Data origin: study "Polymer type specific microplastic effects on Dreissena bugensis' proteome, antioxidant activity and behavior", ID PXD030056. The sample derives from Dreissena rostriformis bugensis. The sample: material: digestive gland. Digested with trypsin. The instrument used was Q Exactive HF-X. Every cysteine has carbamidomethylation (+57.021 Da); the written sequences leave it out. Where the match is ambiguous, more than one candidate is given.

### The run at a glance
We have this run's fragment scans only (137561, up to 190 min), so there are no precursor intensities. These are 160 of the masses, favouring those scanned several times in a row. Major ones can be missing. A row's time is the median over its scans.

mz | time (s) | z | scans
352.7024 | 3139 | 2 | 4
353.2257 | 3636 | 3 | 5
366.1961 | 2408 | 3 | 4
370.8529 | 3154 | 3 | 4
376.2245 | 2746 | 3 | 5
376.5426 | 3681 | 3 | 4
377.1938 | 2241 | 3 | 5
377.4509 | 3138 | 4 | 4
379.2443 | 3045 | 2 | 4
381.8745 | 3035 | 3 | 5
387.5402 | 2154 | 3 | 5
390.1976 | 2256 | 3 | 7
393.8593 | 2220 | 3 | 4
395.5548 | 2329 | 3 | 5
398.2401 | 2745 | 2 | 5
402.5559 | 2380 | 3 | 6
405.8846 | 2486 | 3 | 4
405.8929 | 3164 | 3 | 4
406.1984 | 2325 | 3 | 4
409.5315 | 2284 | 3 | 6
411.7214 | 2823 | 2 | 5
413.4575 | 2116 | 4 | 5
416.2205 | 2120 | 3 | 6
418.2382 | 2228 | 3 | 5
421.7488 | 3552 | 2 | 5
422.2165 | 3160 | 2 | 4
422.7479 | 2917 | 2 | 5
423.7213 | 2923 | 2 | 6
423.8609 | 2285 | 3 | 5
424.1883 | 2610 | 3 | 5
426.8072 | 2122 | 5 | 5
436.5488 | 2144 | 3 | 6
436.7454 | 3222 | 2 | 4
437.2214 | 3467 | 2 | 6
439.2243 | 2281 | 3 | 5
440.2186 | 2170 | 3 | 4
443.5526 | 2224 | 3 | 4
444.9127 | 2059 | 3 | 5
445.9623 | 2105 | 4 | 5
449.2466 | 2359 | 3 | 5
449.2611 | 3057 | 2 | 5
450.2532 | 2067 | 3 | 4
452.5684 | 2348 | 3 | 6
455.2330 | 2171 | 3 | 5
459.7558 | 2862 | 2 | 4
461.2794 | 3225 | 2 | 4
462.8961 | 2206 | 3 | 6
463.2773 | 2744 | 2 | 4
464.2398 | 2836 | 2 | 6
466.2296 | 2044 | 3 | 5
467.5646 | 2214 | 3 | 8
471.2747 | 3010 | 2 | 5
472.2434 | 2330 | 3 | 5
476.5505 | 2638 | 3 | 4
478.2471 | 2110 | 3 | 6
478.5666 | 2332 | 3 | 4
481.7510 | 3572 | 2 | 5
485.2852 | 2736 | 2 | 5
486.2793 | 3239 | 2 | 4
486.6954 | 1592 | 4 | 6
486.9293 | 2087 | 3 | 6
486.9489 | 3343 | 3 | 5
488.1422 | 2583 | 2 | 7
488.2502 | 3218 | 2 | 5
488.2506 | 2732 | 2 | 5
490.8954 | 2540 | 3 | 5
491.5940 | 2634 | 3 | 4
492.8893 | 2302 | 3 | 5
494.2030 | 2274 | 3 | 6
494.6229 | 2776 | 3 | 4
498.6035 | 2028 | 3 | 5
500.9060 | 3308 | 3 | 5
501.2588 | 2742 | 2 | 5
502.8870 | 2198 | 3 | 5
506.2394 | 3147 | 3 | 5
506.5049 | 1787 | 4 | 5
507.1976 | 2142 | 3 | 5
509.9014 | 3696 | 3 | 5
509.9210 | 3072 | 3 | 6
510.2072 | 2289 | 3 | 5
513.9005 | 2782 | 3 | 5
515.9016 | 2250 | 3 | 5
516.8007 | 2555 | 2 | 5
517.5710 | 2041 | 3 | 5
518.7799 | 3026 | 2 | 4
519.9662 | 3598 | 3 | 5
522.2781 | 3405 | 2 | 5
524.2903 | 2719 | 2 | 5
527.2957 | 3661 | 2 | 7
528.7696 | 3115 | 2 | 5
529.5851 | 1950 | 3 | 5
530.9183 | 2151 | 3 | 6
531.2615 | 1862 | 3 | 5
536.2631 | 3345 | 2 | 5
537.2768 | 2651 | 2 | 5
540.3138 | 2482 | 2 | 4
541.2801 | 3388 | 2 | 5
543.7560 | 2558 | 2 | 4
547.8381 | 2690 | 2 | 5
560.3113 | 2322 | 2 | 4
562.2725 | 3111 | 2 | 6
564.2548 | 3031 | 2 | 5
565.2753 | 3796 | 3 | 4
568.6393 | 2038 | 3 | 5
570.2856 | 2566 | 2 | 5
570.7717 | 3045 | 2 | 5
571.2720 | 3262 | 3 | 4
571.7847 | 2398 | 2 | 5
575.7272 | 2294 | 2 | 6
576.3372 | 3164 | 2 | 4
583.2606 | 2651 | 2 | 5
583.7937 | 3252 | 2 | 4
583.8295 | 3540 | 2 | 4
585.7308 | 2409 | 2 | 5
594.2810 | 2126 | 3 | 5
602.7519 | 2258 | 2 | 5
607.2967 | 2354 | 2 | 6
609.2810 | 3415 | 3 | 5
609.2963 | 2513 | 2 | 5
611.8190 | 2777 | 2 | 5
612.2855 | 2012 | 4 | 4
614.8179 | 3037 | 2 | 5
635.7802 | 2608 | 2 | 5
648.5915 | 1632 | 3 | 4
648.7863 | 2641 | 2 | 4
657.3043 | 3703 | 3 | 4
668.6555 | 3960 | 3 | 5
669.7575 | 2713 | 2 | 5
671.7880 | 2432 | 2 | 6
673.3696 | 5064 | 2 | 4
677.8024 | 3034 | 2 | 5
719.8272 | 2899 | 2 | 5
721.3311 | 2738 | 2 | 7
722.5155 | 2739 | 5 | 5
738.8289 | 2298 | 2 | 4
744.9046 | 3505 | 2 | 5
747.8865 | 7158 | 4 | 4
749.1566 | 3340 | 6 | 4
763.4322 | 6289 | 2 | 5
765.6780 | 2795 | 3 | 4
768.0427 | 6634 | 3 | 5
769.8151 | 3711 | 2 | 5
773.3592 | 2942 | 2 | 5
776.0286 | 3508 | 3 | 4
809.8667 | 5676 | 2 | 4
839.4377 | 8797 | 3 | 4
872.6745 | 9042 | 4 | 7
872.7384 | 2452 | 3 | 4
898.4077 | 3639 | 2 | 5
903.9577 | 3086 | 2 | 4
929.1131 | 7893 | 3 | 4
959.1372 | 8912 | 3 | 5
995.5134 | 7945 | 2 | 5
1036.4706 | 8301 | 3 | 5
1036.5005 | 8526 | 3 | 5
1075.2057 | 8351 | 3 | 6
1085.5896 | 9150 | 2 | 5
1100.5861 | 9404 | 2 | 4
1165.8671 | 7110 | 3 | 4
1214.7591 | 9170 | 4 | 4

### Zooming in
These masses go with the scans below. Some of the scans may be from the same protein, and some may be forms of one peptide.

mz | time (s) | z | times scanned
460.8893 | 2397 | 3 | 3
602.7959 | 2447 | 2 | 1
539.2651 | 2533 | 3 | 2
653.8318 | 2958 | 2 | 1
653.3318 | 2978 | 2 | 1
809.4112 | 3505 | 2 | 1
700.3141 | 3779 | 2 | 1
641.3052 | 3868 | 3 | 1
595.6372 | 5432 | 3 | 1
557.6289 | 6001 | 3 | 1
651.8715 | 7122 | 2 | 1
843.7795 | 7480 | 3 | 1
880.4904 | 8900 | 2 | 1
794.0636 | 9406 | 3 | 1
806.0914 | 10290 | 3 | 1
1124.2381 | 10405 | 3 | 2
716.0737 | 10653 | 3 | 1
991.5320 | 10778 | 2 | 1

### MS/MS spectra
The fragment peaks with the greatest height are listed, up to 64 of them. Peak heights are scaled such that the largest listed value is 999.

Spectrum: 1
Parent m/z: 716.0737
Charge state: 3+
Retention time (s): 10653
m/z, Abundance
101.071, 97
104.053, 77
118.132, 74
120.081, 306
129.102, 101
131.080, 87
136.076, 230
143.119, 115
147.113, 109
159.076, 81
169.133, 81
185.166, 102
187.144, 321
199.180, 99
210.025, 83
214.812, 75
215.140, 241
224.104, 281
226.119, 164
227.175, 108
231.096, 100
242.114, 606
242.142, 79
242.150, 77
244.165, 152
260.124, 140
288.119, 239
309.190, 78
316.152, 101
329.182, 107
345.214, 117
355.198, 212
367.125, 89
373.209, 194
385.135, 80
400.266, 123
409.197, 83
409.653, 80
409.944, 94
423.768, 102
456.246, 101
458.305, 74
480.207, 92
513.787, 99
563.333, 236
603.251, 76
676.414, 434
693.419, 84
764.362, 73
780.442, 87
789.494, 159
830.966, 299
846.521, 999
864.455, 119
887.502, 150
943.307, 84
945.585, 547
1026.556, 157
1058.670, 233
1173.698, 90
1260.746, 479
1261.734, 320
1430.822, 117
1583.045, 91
Marked peaks:
129.102  y(1)-H2O
131.080  a(2)
136.076  immonium Y
147.113  y(1)
159.076  b(2)
187.144  internal TL-CO
199.180  internal LL-CO
215.140  internal TL
227.175  internal LL
231.096  internal TE
242.114  b(3)-H2O
244.165  y(2)
260.124  b(3)
288.119  internal TEG
316.152  internal ISD
345.214  a(4)
355.198  b(4)-H2O
373.209  b(4)
400.266  y(3)
423.768  y(7)++
563.333  y(4)
676.414  y(5)
780.442  y(14)++
789.494  y(6)
830.966  y(15)++
846.521  y(7)
887.502  y(16)++
945.585  y(8)
1058.670  y(9)
1173.698  y(10)
1260.746  y(11)
1430.822  y(13)
Proposed peptide: GTTLLTEGISDLVGILYRPK, 0.99

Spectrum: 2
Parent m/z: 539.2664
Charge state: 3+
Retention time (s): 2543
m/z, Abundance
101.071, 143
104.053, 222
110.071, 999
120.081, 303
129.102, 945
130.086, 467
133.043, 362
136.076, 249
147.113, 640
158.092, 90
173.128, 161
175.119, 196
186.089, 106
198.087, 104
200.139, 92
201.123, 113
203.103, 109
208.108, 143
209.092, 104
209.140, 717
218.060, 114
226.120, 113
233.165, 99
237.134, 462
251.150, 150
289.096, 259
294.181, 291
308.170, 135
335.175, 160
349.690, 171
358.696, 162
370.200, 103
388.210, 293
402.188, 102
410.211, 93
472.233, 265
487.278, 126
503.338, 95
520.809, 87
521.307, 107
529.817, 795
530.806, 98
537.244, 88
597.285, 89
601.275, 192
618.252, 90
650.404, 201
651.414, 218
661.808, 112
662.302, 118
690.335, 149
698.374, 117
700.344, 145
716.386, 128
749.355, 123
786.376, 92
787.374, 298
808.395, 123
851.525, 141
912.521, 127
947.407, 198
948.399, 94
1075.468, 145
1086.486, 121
Marked peaks: none
Proposed peptide: no confident match

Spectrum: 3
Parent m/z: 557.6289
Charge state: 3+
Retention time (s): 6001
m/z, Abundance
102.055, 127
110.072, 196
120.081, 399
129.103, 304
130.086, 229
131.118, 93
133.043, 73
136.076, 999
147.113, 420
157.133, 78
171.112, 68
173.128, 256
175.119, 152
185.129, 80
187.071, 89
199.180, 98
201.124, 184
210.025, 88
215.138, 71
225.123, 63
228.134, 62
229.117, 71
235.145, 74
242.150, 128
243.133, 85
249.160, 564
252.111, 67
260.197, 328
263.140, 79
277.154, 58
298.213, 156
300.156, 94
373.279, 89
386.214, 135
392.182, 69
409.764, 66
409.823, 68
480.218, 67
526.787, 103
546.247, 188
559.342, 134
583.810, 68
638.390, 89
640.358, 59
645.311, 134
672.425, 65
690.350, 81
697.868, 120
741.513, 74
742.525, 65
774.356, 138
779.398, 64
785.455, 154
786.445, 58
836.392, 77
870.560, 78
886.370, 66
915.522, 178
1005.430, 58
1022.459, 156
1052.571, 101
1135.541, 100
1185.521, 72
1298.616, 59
Marked peaks:
102.055  immonium E
110.072  immonium H
129.103  y(1)-H2O
130.086  y(1)-NH3
136.076  immonium Y
147.113  y(1)
171.112  internal IG
187.071  internal GE
201.124  internal DL-CO
215.138  internal EI-CO
225.123  internal EI-H2O
228.134  internal LN
229.117  internal DL
243.133  internal EI
249.160  a(2)
252.111  internal NH
260.197  y(2)
277.154  b(2)
300.156  internal EIG
373.279  y(3)
392.182  b(3)
480.218  internal DLNH
526.787  y(9)++
559.342  y(5)
583.810  y(10)++
640.358  y(11)++
672.425  y(6)
697.868  y(12)++
779.398  y(13)++
915.522  y(8)
1052.571  y(9)
1298.616  b(11)
Proposed peptide: LYDLNHNEIGELIK, 0.99

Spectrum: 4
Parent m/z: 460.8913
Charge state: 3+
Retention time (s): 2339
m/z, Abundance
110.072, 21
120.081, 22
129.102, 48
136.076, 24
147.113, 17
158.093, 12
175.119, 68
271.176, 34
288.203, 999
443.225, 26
Marked peaks:
110.072  immonium H
120.081  immonium F
129.102  y(1)-H2O
136.076  immonium Y
147.113  y(1)
Proposed peptide: DKFAQDEHYVK as its M+1 isotope, 0.55

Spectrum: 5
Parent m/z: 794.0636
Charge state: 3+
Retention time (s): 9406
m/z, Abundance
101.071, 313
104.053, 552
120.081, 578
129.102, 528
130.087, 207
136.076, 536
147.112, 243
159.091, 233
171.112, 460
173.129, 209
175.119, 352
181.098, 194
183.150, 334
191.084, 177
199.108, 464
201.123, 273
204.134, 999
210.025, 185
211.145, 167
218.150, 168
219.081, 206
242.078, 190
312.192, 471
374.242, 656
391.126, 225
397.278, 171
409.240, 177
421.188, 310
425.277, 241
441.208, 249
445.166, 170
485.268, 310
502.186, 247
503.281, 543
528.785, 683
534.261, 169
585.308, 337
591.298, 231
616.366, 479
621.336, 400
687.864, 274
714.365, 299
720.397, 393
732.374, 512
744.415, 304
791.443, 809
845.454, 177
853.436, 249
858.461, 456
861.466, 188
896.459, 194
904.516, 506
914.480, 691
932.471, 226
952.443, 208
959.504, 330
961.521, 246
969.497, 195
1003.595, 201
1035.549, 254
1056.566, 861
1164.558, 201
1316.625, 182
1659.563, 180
Marked peaks:
101.071  immonium Q
104.053  immonium M
120.081  immonium F
129.102  y(1)-H2O
130.087  y(1)-NH3
147.112  y(1)
171.112  a(2)
173.129  internal LS-CO
181.098  b(2)-H2O
183.150  internal PL-CO
191.084  internal SM-CO
199.108  b(2)
201.123  internal LS
204.134  y(2)
211.145  internal PL
219.081  internal SM
312.192  b(3)
374.242  y(4)
391.126  internal MGSD
397.278  a(4)
421.188  internal ICF
425.277  b(4)
441.208  internal PTNQ
485.268  y(5)-H2O
503.281  y(5)
528.785  y(10)++
585.308  b(5)
616.366  y(6)
714.365  b(6)-H2O
732.374  b(6)
744.415  y(7)
845.454  b(7)
858.461  y(8)
914.480  b(8)-H2O
959.504  y(9)
1056.566  y(10)
Proposed peptide: TPLICFLSMGSDPTNQIEGLGK as its M+2 isotope, 0.99

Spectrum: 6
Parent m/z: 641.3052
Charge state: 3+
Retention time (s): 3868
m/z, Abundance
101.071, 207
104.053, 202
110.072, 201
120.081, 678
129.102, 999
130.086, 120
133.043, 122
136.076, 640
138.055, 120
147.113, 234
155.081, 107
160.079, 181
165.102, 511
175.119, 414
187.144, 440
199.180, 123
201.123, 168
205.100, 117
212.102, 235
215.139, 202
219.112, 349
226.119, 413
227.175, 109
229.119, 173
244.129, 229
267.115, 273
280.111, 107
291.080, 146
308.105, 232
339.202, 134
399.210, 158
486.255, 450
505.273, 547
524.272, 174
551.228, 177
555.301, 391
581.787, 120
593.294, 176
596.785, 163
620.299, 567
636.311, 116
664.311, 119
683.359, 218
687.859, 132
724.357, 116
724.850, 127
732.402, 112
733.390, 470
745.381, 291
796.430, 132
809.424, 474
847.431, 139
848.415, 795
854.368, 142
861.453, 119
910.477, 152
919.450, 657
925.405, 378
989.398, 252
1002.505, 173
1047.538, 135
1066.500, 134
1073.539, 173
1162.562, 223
Marked peaks:
101.071  immonium Q
104.053  immonium M
110.072  immonium H
136.076  immonium Y
175.119  y(1)
205.100  a(2)
399.210  y(3)
555.301  y(5)
683.359  y(6)
724.357  y(12)++
910.477  y(8)
1073.539  y(9)
Proposed peptide: MTQNPNYYNLQGVSHR, 0.95

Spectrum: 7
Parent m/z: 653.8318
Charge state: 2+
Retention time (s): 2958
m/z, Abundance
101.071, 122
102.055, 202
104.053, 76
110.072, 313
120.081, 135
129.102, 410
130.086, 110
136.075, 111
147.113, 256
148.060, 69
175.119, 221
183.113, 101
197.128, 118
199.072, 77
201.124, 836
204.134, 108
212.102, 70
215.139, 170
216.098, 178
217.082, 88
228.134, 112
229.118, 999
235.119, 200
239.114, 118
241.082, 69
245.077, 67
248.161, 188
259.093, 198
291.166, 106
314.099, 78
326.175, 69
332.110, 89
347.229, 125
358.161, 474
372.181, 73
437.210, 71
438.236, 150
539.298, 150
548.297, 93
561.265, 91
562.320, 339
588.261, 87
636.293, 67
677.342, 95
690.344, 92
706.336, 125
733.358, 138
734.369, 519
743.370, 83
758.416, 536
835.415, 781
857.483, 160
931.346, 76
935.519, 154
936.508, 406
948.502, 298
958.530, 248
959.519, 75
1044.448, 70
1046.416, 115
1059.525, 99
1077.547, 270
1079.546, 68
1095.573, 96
Marked peaks:
101.071  immonium Q
102.055  immonium E
129.102  y(1)-H2O
130.086  y(1)-NH3
147.113  y(1)
197.128  internal LT-H2O
201.124  a(2)
215.139  internal LT
216.098  internal SQ
228.134  internal QV
229.118  b(2)
241.082  internal EE-H2O
248.161  y(2)
259.093  internal EE
347.229  y(3)
358.161  b(3)
562.320  y(5)
677.342  y(6)
734.369  y(7)
835.415  y(8)
948.502  y(9)
1059.525  y(10)-H2O
1077.547  y(10)
Proposed peptide: VEELTGDSQVTK as its M+1 isotope, 0.99

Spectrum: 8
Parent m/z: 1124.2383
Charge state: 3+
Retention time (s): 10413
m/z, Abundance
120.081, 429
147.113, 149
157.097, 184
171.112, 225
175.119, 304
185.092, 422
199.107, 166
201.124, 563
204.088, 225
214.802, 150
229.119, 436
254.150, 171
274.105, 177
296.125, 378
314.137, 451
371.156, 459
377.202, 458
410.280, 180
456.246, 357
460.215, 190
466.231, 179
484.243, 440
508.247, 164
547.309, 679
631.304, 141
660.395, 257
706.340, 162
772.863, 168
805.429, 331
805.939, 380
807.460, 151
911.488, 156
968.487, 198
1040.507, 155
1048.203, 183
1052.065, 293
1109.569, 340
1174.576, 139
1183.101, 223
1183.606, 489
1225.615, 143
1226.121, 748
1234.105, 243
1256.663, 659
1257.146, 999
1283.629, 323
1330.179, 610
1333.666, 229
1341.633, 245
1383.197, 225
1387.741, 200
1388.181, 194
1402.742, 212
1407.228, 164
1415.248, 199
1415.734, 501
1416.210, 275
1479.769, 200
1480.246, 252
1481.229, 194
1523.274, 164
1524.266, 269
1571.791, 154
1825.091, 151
Marked peaks:
120.081  immonium F
147.113  y(1)
201.124  a(2)
229.119  b(2)
274.105  internal SEG
296.125  internal EPS-H2O
314.137  internal EPS
371.156  internal PSEG
377.202  y(3)
484.243  internal PSEGL
547.309  y(5)
631.304  internal PSEGLF
660.395  y(6)
807.460  y(7)
1048.203  y(27)+++
1052.065  y(18)++
1109.569  y(19)++
1183.101  y(20)++
1183.606  y(20)++ M+1
1256.663  y(21)++
1330.179  y(22)++
1402.742  y(12)
1415.248  y(24)++
1479.769  y(25)++
1523.274  y(26)++
1571.791  y(27)++
Proposed peptide: VEPSEGLFFFDNSFRPVPLEQQFIGITEK, 0.99

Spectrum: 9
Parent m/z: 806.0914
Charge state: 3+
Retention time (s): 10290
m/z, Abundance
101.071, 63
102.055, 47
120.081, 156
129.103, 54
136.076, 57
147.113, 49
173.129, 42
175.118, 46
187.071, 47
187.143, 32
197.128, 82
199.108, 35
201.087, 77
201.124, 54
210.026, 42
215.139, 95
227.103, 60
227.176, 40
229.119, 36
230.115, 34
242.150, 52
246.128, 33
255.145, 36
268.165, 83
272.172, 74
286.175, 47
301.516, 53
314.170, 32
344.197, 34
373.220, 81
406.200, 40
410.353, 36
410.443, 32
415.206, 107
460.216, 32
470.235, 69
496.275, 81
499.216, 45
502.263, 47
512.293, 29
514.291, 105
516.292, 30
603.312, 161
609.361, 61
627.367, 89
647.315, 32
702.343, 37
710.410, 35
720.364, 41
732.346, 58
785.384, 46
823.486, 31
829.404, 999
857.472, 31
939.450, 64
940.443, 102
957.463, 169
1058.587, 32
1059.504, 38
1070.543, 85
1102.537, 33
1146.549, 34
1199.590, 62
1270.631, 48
Marked peaks:
101.071  immonium Q
102.055  immonium E
120.081  immonium F
175.118  y(1)
187.143  a(2)
197.128  b(2)-H2O
199.108  internal TP
201.087  internal AE
201.124  internal ID-CO
215.139  b(2)
227.103  internal PE
227.176  internal IL
229.119  internal ID
230.115  internal SAA
242.150  internal IQ
255.145  y(2)-NH3
268.165  b(3)-H2O
272.172  y(2)
286.175  b(3)
314.170  internal AEI
373.220  y(3)
406.200  y(7)-H2O++
415.206  y(7)++
470.235  y(8)-H2O++
496.275  b(5)-H2O
502.263  y(4)
514.291  b(5)
603.312  y(5)
609.361  b(6)-H2O
627.367  b(6)
732.346  y(6)
823.486  b(8)-H2O
829.404  y(7)
939.450  y(8)-H2O
940.443  y(8)-NH3
957.463  y(8)
1070.543  y(9)
1199.590  y(10)
1270.631  y(11)
Proposed peptide: LTAIDILTFSAAEIQPETETPR, 0.99

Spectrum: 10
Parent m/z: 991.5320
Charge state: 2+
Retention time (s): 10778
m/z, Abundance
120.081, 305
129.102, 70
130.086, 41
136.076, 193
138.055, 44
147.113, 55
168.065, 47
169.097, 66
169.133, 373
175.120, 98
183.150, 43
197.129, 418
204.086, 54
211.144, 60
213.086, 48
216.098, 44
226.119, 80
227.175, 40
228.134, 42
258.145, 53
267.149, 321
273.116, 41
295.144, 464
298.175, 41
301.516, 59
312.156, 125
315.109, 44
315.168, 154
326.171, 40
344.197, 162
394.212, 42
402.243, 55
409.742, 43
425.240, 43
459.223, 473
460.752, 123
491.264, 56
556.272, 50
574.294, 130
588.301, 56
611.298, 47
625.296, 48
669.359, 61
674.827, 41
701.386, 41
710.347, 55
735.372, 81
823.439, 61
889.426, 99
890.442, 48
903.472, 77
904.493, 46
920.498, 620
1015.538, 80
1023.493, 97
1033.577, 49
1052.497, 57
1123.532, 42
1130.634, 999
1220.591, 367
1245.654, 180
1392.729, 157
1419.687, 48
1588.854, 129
Marked peaks:
120.081  immonium F
136.076  immonium Y
169.133  internal VP-CO
175.120  y(1)
183.150  internal PL-CO
197.129  internal VP
211.144  internal PL
213.086  internal DP
226.119  internal PQ
267.149  a(2)
295.144  b(2)
326.171  internal DPL
344.197  internal FVP
394.212  b(3)
459.223  internal PVFD
491.264  b(4)
556.272  internal PVFDP
669.359  internal PVFDPL
823.439  y(6)
903.472  y(7)-NH3
920.498  y(7)
1033.577  y(8)
1130.634  y(9)
1245.654  y(10)
1392.729  y(11)
1588.854  y(13)
Proposed peptide: FFVPVFDPLPPQYFIR, 0.99

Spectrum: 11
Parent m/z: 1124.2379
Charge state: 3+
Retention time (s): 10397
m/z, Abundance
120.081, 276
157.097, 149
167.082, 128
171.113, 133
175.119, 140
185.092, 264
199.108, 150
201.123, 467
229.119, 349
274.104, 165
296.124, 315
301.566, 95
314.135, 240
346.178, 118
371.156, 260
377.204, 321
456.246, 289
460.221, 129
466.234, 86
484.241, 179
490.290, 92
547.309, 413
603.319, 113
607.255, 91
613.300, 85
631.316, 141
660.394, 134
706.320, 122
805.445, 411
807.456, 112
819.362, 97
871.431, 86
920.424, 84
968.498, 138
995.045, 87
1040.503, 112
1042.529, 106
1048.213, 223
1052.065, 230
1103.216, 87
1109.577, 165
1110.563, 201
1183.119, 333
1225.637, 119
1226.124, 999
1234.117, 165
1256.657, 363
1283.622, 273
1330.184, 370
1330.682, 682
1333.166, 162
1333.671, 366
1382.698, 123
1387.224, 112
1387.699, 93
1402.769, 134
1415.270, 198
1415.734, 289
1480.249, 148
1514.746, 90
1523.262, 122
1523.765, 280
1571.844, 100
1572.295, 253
Same precursor as scan 8 and at about the same time. The peaks in common include that scan's y(7), y(12), y(18)++, y(19)++, y(20)++, y(21)++, y(22)++ and y(26)++.
Marked peaks:
120.081  immonium F
201.123  a(2)
229.119  b(2)
274.104  internal SEG
296.124  internal EPS-H2O
314.135  internal EPS
371.156  internal PSEG
377.204  y(3)
484.241  internal PSEGL
490.290  y(4)
547.309  y(5)
660.394  y(6)
807.456  y(7)
995.045  y(17)++
1052.065  y(18)++
1109.577  y(19)++
1183.119  y(20)++
1256.657  y(21)++
1330.184  y(22)++
1330.682  y(22)++ M+1
1402.769  y(12)
1514.746  y(26)-NH3++
1523.262  y(26)++
1523.765  y(26)++ M+1
Proposed peptide: VEPSEGLFFFDNSFRPVPLEQQFIGITEK, 0.99

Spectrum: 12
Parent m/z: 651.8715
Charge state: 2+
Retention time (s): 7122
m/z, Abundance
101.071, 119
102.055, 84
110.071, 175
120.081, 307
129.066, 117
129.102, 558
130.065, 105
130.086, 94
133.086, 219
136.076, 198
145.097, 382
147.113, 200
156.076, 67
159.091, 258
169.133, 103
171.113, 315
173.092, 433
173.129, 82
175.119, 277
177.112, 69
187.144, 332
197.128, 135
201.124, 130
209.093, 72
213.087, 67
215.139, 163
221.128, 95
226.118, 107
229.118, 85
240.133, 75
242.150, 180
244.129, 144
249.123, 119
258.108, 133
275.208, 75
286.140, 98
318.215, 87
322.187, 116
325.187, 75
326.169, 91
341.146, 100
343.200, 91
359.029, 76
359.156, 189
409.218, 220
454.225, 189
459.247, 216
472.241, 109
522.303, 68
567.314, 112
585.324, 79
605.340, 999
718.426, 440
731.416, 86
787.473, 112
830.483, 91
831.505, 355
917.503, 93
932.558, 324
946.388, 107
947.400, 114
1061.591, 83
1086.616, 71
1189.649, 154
Marked peaks:
102.055  immonium E
120.081  immonium F
171.113  b(2)
175.119  y(1)
242.150  b(3)
258.108  internal GAE
322.187  y(2)
359.156  internal GAET
409.218  y(3)
454.225  b(5)-H2O
472.241  b(5)
522.303  y(9)-H2O++
567.314  b(6)-H2O
585.324  b(6)
605.340  y(5)
718.426  y(6)
831.505  y(7)
932.558  y(8)
1061.591  y(9)
1189.649  y(11)
Proposed peptide: IGAETLLPVSFR, 0.99

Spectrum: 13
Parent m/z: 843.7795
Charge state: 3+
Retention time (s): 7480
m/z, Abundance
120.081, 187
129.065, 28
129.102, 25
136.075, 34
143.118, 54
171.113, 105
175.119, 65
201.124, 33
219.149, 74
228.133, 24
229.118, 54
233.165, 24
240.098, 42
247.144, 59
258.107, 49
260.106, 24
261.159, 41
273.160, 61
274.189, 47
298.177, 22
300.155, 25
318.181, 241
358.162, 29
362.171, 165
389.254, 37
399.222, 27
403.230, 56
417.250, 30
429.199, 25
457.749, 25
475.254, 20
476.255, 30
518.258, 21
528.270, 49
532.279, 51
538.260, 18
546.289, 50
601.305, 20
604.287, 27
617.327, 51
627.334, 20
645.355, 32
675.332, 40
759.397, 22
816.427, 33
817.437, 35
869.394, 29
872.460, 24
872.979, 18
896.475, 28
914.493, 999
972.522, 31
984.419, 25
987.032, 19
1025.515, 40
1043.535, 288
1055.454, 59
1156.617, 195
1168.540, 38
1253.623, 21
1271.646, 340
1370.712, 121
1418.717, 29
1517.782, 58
Marked peaks:
175.119  y(1)
240.098  b(2)-H2O
258.107  b(2)
389.254  y(3)
538.260  b(5)-H2O
759.397  y(12)++
872.460  y(14)++
914.493  y(7)-NH3
987.032  y(16)++
1043.535  y(8)-NH3
1253.623  b(11)-NH3
1418.717  y(11)
1517.782  y(12)
Proposed peptide: EQINATQIIVCTPEKWDIITR as its M+1 isotope, 0.75

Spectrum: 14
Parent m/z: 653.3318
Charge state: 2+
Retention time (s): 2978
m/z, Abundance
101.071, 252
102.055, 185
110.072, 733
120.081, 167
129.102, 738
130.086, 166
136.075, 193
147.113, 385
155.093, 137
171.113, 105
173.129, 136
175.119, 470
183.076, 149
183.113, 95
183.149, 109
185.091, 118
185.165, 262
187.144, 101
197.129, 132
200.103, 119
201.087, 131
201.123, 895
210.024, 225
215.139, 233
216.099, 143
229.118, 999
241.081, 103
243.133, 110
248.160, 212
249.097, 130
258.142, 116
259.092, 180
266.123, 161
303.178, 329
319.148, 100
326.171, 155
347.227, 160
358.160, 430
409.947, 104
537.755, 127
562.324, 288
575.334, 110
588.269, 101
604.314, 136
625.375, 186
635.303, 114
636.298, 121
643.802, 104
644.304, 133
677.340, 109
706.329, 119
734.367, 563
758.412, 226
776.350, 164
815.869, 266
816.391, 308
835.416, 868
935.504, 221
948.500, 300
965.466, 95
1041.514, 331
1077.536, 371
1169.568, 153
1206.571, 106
Marked peaks:
101.071  immonium Q
102.055  immonium E
129.102  y(1)-H2O
130.086  y(1)-NH3
147.113  y(1)
201.123  a(2)
229.118  b(2)
248.160  y(2)
347.227  y(3)
358.160  b(3)
562.324  y(5)
677.340  y(6)
734.367  y(7)
835.416  y(8)
948.500  y(9)
1077.536  y(10)
1206.571  y(11)
Proposed peptide: VEELTGDSQVTK, 0.99

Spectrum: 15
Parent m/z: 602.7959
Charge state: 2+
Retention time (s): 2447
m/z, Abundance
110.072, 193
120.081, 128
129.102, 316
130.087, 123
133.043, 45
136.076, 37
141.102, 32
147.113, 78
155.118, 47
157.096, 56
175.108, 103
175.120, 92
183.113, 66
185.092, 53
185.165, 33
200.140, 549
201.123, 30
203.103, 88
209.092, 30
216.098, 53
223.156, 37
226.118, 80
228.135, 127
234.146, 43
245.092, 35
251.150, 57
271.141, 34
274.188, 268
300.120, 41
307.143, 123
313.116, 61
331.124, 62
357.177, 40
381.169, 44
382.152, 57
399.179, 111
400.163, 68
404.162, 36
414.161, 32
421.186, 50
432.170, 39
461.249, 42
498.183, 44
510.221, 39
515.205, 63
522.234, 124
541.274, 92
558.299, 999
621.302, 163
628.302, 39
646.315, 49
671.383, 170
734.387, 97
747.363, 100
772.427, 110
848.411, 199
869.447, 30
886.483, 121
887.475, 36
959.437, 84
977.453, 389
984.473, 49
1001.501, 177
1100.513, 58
Marked peaks:
175.120  y(1)
200.140  a(2)
228.135  b(2)
274.188  y(2)
357.177  b(3)
628.302  y(5)-H2O
646.315  y(5)
747.363  y(6)
848.411  y(7)
959.437  y(8)-H2O
977.453  y(8)
Proposed peptide: NIETTQEDVR, 0.99
Likely interfering peptide: TTDNTLPGTQR/2 at m/z 602.30, with b(2) 203.103, b(4) 432.170, y(4) 461.249, y(5) 558.299, y(6) 671.383, y(7) 772.427, y(9) 1001.501

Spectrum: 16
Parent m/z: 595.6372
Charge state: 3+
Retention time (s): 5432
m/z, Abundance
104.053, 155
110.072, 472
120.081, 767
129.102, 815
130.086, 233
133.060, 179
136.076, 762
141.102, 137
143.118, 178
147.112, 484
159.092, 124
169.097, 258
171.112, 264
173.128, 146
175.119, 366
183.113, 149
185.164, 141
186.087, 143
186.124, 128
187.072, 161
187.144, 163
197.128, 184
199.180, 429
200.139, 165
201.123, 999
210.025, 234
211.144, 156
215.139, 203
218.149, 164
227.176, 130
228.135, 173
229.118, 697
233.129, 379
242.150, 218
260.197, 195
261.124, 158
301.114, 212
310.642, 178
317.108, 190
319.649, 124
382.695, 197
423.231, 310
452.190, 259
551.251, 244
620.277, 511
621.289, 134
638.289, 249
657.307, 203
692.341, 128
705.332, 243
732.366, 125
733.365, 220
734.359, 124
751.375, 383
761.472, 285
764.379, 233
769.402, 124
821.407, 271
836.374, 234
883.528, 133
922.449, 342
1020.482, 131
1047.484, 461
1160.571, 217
Marked peaks:
104.053  immonium M
110.072  immonium H
120.081  immonium F
129.102  y(1)-H2O
130.086  y(1)-NH3
136.076  immonium Y
147.112  y(1)
201.123  a(2)
229.118  b(2)
657.307  y(6)
Proposed peptide: DLLPYGFAIHHAGMNK as its M+1 isotope, 0.40

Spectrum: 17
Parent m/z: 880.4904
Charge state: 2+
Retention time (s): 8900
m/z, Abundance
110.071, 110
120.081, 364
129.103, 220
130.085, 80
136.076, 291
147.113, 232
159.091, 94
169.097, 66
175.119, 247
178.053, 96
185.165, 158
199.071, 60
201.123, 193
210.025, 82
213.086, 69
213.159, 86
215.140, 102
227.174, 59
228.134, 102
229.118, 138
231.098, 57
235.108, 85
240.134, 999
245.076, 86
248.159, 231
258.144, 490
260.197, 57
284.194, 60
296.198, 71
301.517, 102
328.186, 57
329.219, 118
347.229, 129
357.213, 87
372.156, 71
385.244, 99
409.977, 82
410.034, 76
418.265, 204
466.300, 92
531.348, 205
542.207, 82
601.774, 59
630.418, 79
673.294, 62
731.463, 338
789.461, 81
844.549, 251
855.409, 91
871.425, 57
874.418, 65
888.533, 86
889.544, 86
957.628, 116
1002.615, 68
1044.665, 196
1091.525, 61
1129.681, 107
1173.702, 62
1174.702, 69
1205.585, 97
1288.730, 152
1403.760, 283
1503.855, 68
Marked peaks:
129.103  y(1)-H2O
130.085  y(1)-NH3
147.113  y(1)
185.165  internal LV-CO
201.123  internal SL
213.159  internal LV
215.140  internal IT
227.174  internal LI
240.134  b(3)-H2O
245.076  internal DE
248.159  y(2)
258.144  b(3)
284.194  internal VLA
328.186  internal LVD
329.219  y(3)-H2O
347.229  y(3)
357.213  b(4)
385.244  internal TVLA
418.265  y(4)
531.348  y(5)
630.418  y(6)
731.463  y(7)
844.549  y(8)
957.628  y(9)
1044.665  y(10)
1173.702  y(11)
1174.702  y(11) M+1
1288.730  y(12)
1403.760  y(13)
Proposed peptide: GSLVDDESLITVLAVTK, 0.99

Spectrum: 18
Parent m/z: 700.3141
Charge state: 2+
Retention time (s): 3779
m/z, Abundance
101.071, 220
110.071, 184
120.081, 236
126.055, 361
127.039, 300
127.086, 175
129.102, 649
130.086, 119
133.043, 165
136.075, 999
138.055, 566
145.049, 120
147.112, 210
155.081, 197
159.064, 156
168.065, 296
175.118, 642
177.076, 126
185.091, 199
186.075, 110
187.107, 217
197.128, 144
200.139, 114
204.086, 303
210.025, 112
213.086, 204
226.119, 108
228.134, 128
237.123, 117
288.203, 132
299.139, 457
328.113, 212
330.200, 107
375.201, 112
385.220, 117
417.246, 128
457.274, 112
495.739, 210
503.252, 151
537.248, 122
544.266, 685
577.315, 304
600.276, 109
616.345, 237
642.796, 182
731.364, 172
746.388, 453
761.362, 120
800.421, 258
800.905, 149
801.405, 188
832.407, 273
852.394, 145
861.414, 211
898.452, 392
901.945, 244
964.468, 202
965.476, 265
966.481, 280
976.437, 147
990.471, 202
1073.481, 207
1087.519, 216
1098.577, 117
Marked peaks:
101.071  immonium Q
129.102  y(1)-H2O
130.086  y(1)-NH3
136.075  immonium Y
147.112  y(1)
200.139  y(2)-H2O
299.139  a(2)
328.113  internal PDD
417.246  y(4)
537.248  y(10)++
600.276  internal PTMAQA
746.388  y(7)
861.414  y(8)
976.437  y(9)
1073.481  y(10)
Proposed peptide: YYPDDPTMAQAK, 0.95

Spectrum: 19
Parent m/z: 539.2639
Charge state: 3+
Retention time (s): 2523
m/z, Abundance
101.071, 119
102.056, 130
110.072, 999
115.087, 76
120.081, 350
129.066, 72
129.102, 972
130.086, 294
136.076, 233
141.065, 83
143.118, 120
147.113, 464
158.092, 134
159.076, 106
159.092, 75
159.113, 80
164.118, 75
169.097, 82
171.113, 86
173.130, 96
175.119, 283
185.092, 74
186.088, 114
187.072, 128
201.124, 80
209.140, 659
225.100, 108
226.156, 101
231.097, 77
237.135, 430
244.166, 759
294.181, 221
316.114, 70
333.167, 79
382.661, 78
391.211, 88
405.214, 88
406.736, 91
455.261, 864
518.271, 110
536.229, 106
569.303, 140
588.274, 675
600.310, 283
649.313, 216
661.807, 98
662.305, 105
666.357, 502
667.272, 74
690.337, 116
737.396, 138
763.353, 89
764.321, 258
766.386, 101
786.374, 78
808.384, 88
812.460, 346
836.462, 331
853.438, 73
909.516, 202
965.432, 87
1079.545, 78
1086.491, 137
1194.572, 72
Marked peaks:
102.056  immonium E
110.072  immonium H
120.081  immonium F
129.102  y(1)-H2O
130.086  y(1)-NH3
147.113  y(1)
158.092  internal NA-CO
159.076  internal AD-CO
186.088  internal NA
187.072  internal AD
209.140  a(2)
237.135  b(2)
294.181  y(2)
333.167  b(3)-H2O
405.214  y(3)-H2O
588.274  b(11)-H2O++
649.313  y(5)-NH3
661.807  b(12)++
662.305  b(12)++ M+1
666.357  y(5)
690.337  y(12)++
763.353  y(6)-NH3
1079.545  y(9)
1194.572  y(10)
Proposed peptide: HVNADGT[Formyl]INKDEFK, 0.35

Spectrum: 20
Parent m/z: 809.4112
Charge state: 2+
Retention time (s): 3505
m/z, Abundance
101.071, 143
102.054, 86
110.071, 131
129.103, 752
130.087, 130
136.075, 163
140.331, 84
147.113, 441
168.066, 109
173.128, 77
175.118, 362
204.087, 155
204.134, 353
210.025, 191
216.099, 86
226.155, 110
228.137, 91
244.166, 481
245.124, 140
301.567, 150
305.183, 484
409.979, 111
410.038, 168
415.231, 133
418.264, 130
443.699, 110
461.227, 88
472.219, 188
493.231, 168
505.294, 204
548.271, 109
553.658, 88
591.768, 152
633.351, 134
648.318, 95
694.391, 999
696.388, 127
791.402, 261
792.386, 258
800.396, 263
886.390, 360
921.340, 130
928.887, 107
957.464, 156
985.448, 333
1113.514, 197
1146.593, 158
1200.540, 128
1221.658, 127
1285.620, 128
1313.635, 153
Marked peaks:
101.071  immonium Q
102.054  immonium E
129.103  y(1)-H2O
130.087  y(1)-NH3
147.113  y(1)
204.134  y(2)
305.183  y(3)
418.264  y(4)
443.699  b(8)++
472.219  b(4)
493.231  b(9)++
505.294  y(5)
591.768  b(11)-H2O++
633.351  y(6)
648.318  b(12)-H2O++
800.396  parent-H2O++
886.390  b(8)
957.464  a(9)
985.448  b(9)
1113.514  b(10)
1146.593  y(11)
1200.540  b(11)
1313.635  b(12)
Proposed peptide: ARDEPTSEVQSLTGK, 0.99

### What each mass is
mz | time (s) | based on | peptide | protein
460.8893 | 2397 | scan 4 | DKFAQDEHYVK as its M+1 isotope (uncertain) | U5 small nuclear ribonucleoprotein 200 kDa helicase (A0A9D4EYC9), if the peptide is right
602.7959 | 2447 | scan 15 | NIETTQEDVR | U5 small nuclear ribonucleoprotein 200 kDa helicase (A0A9D4EYC9)
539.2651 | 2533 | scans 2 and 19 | HVNADGT[Formyl]INKDEFK (only a guess) | U5 small nuclear ribonucleoprotein 200 kDa helicase (A0A9D4EYC9), if the peptide is right
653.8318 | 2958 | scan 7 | VEELTGDSQVTK as its M+1 isotope | U5 small nuclear ribonucleoprotein 200 kDa helicase (A0A9D4EYC9)
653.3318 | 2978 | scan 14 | VEELTGDSQVTK | U5 small nuclear ribonucleoprotein 200 kDa helicase (A0A9D4EYC9)
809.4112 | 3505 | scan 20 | ARDEPTSEVQSLTGK | U5 small nuclear ribonucleoprotein 200 kDa helicase (A0A9D4EYC9)
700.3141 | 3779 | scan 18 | YYPDDPTMAQAK | U5 small nuclear ribonucleoprotein 200 kDa helicase (A0A9D4EYC9)
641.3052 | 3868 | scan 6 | MTQNPNYYNLQGVSHR | U5 small nuclear ribonucleoprotein 200 kDa helicase (A0A9D4EYC9)
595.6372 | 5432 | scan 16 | DLLPYGFAIHHAGMNK as its M+1 isotope (only a guess) | U5 small nuclear ribonucleoprotein 200 kDa helicase (A0A9D4EYC9), if the peptide is right
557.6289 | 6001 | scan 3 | LYDLNHNEIGELIK | U5 small nuclear ribonucleoprotein 200 kDa helicase (A0A9D4EYC9)
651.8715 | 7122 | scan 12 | IGAETLLPVSFR | U5 small nuclear ribonucleoprotein 200 kDa helicase (A0A9D4EYC9)
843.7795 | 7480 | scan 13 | EQINATQIIVCTPEKWDIITR as its M+1 isotope (uncertain) | U5 small nuclear ribonucleoprotein 200 kDa helicase (A0A9D4EYC9), if the peptide is right
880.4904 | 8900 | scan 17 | GSLVDDESLITVLAVTK | Uncharacterized protein (A0A9D4DA60)
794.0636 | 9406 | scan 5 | TPLICFLSMGSDPTNQIEGLGK as its M+2 isotope | Uncharacterized protein (A0A9D4DA60)
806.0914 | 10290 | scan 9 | LTAIDILTFSAAEIQPETETPR | U5 small nuclear ribonucleoprotein 200 kDa helicase (A0A9D4EYC9)
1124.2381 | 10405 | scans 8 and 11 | VEPSEGLFFFDNSFRPVPLEQQFIGITEK | U5 small nuclear ribonucleoprotein 200 kDa helicase (A0A9D4EYC9)
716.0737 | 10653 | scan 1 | GTTLLTEGISDLVGILYRPK | U5 small nuclear ribonucleoprotein 200 kDa helicase (A0A9D4EYC9)
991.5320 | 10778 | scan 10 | FFVPVFDPLPPQYFIR | U5 small nuclear ribonucleoprotein 200 kDa helicase (A0A9D4EYC9)

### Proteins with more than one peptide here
- Scans 1, 3, 6, 7, 8, 9, 10, 11, 12, 14, 15, 18 and 20: 11 peptides of U5 small nuclear ribonucleoprotein 200 kDa helicase (DPMN_166285, A0A9D4EYC9, Dreissena polymorpha). These scans cover residues 32-46, 86-105, 275-286, 566-577, 638-647, 667-695, 1155-1168, 1256-1271, 1278-1289, 1573-1594 and 1772-1787 of its 2146 residues. Scans 4, 13, 16 and 19 may belong here too.
- Scans 5 and 17: 2 peptides of Uncharacterized protein (DPMN_048521, A0A9D4DA60, Dreissena polymorpha). These scans cover residues 216-232 and 486-507 of its 1068 residues.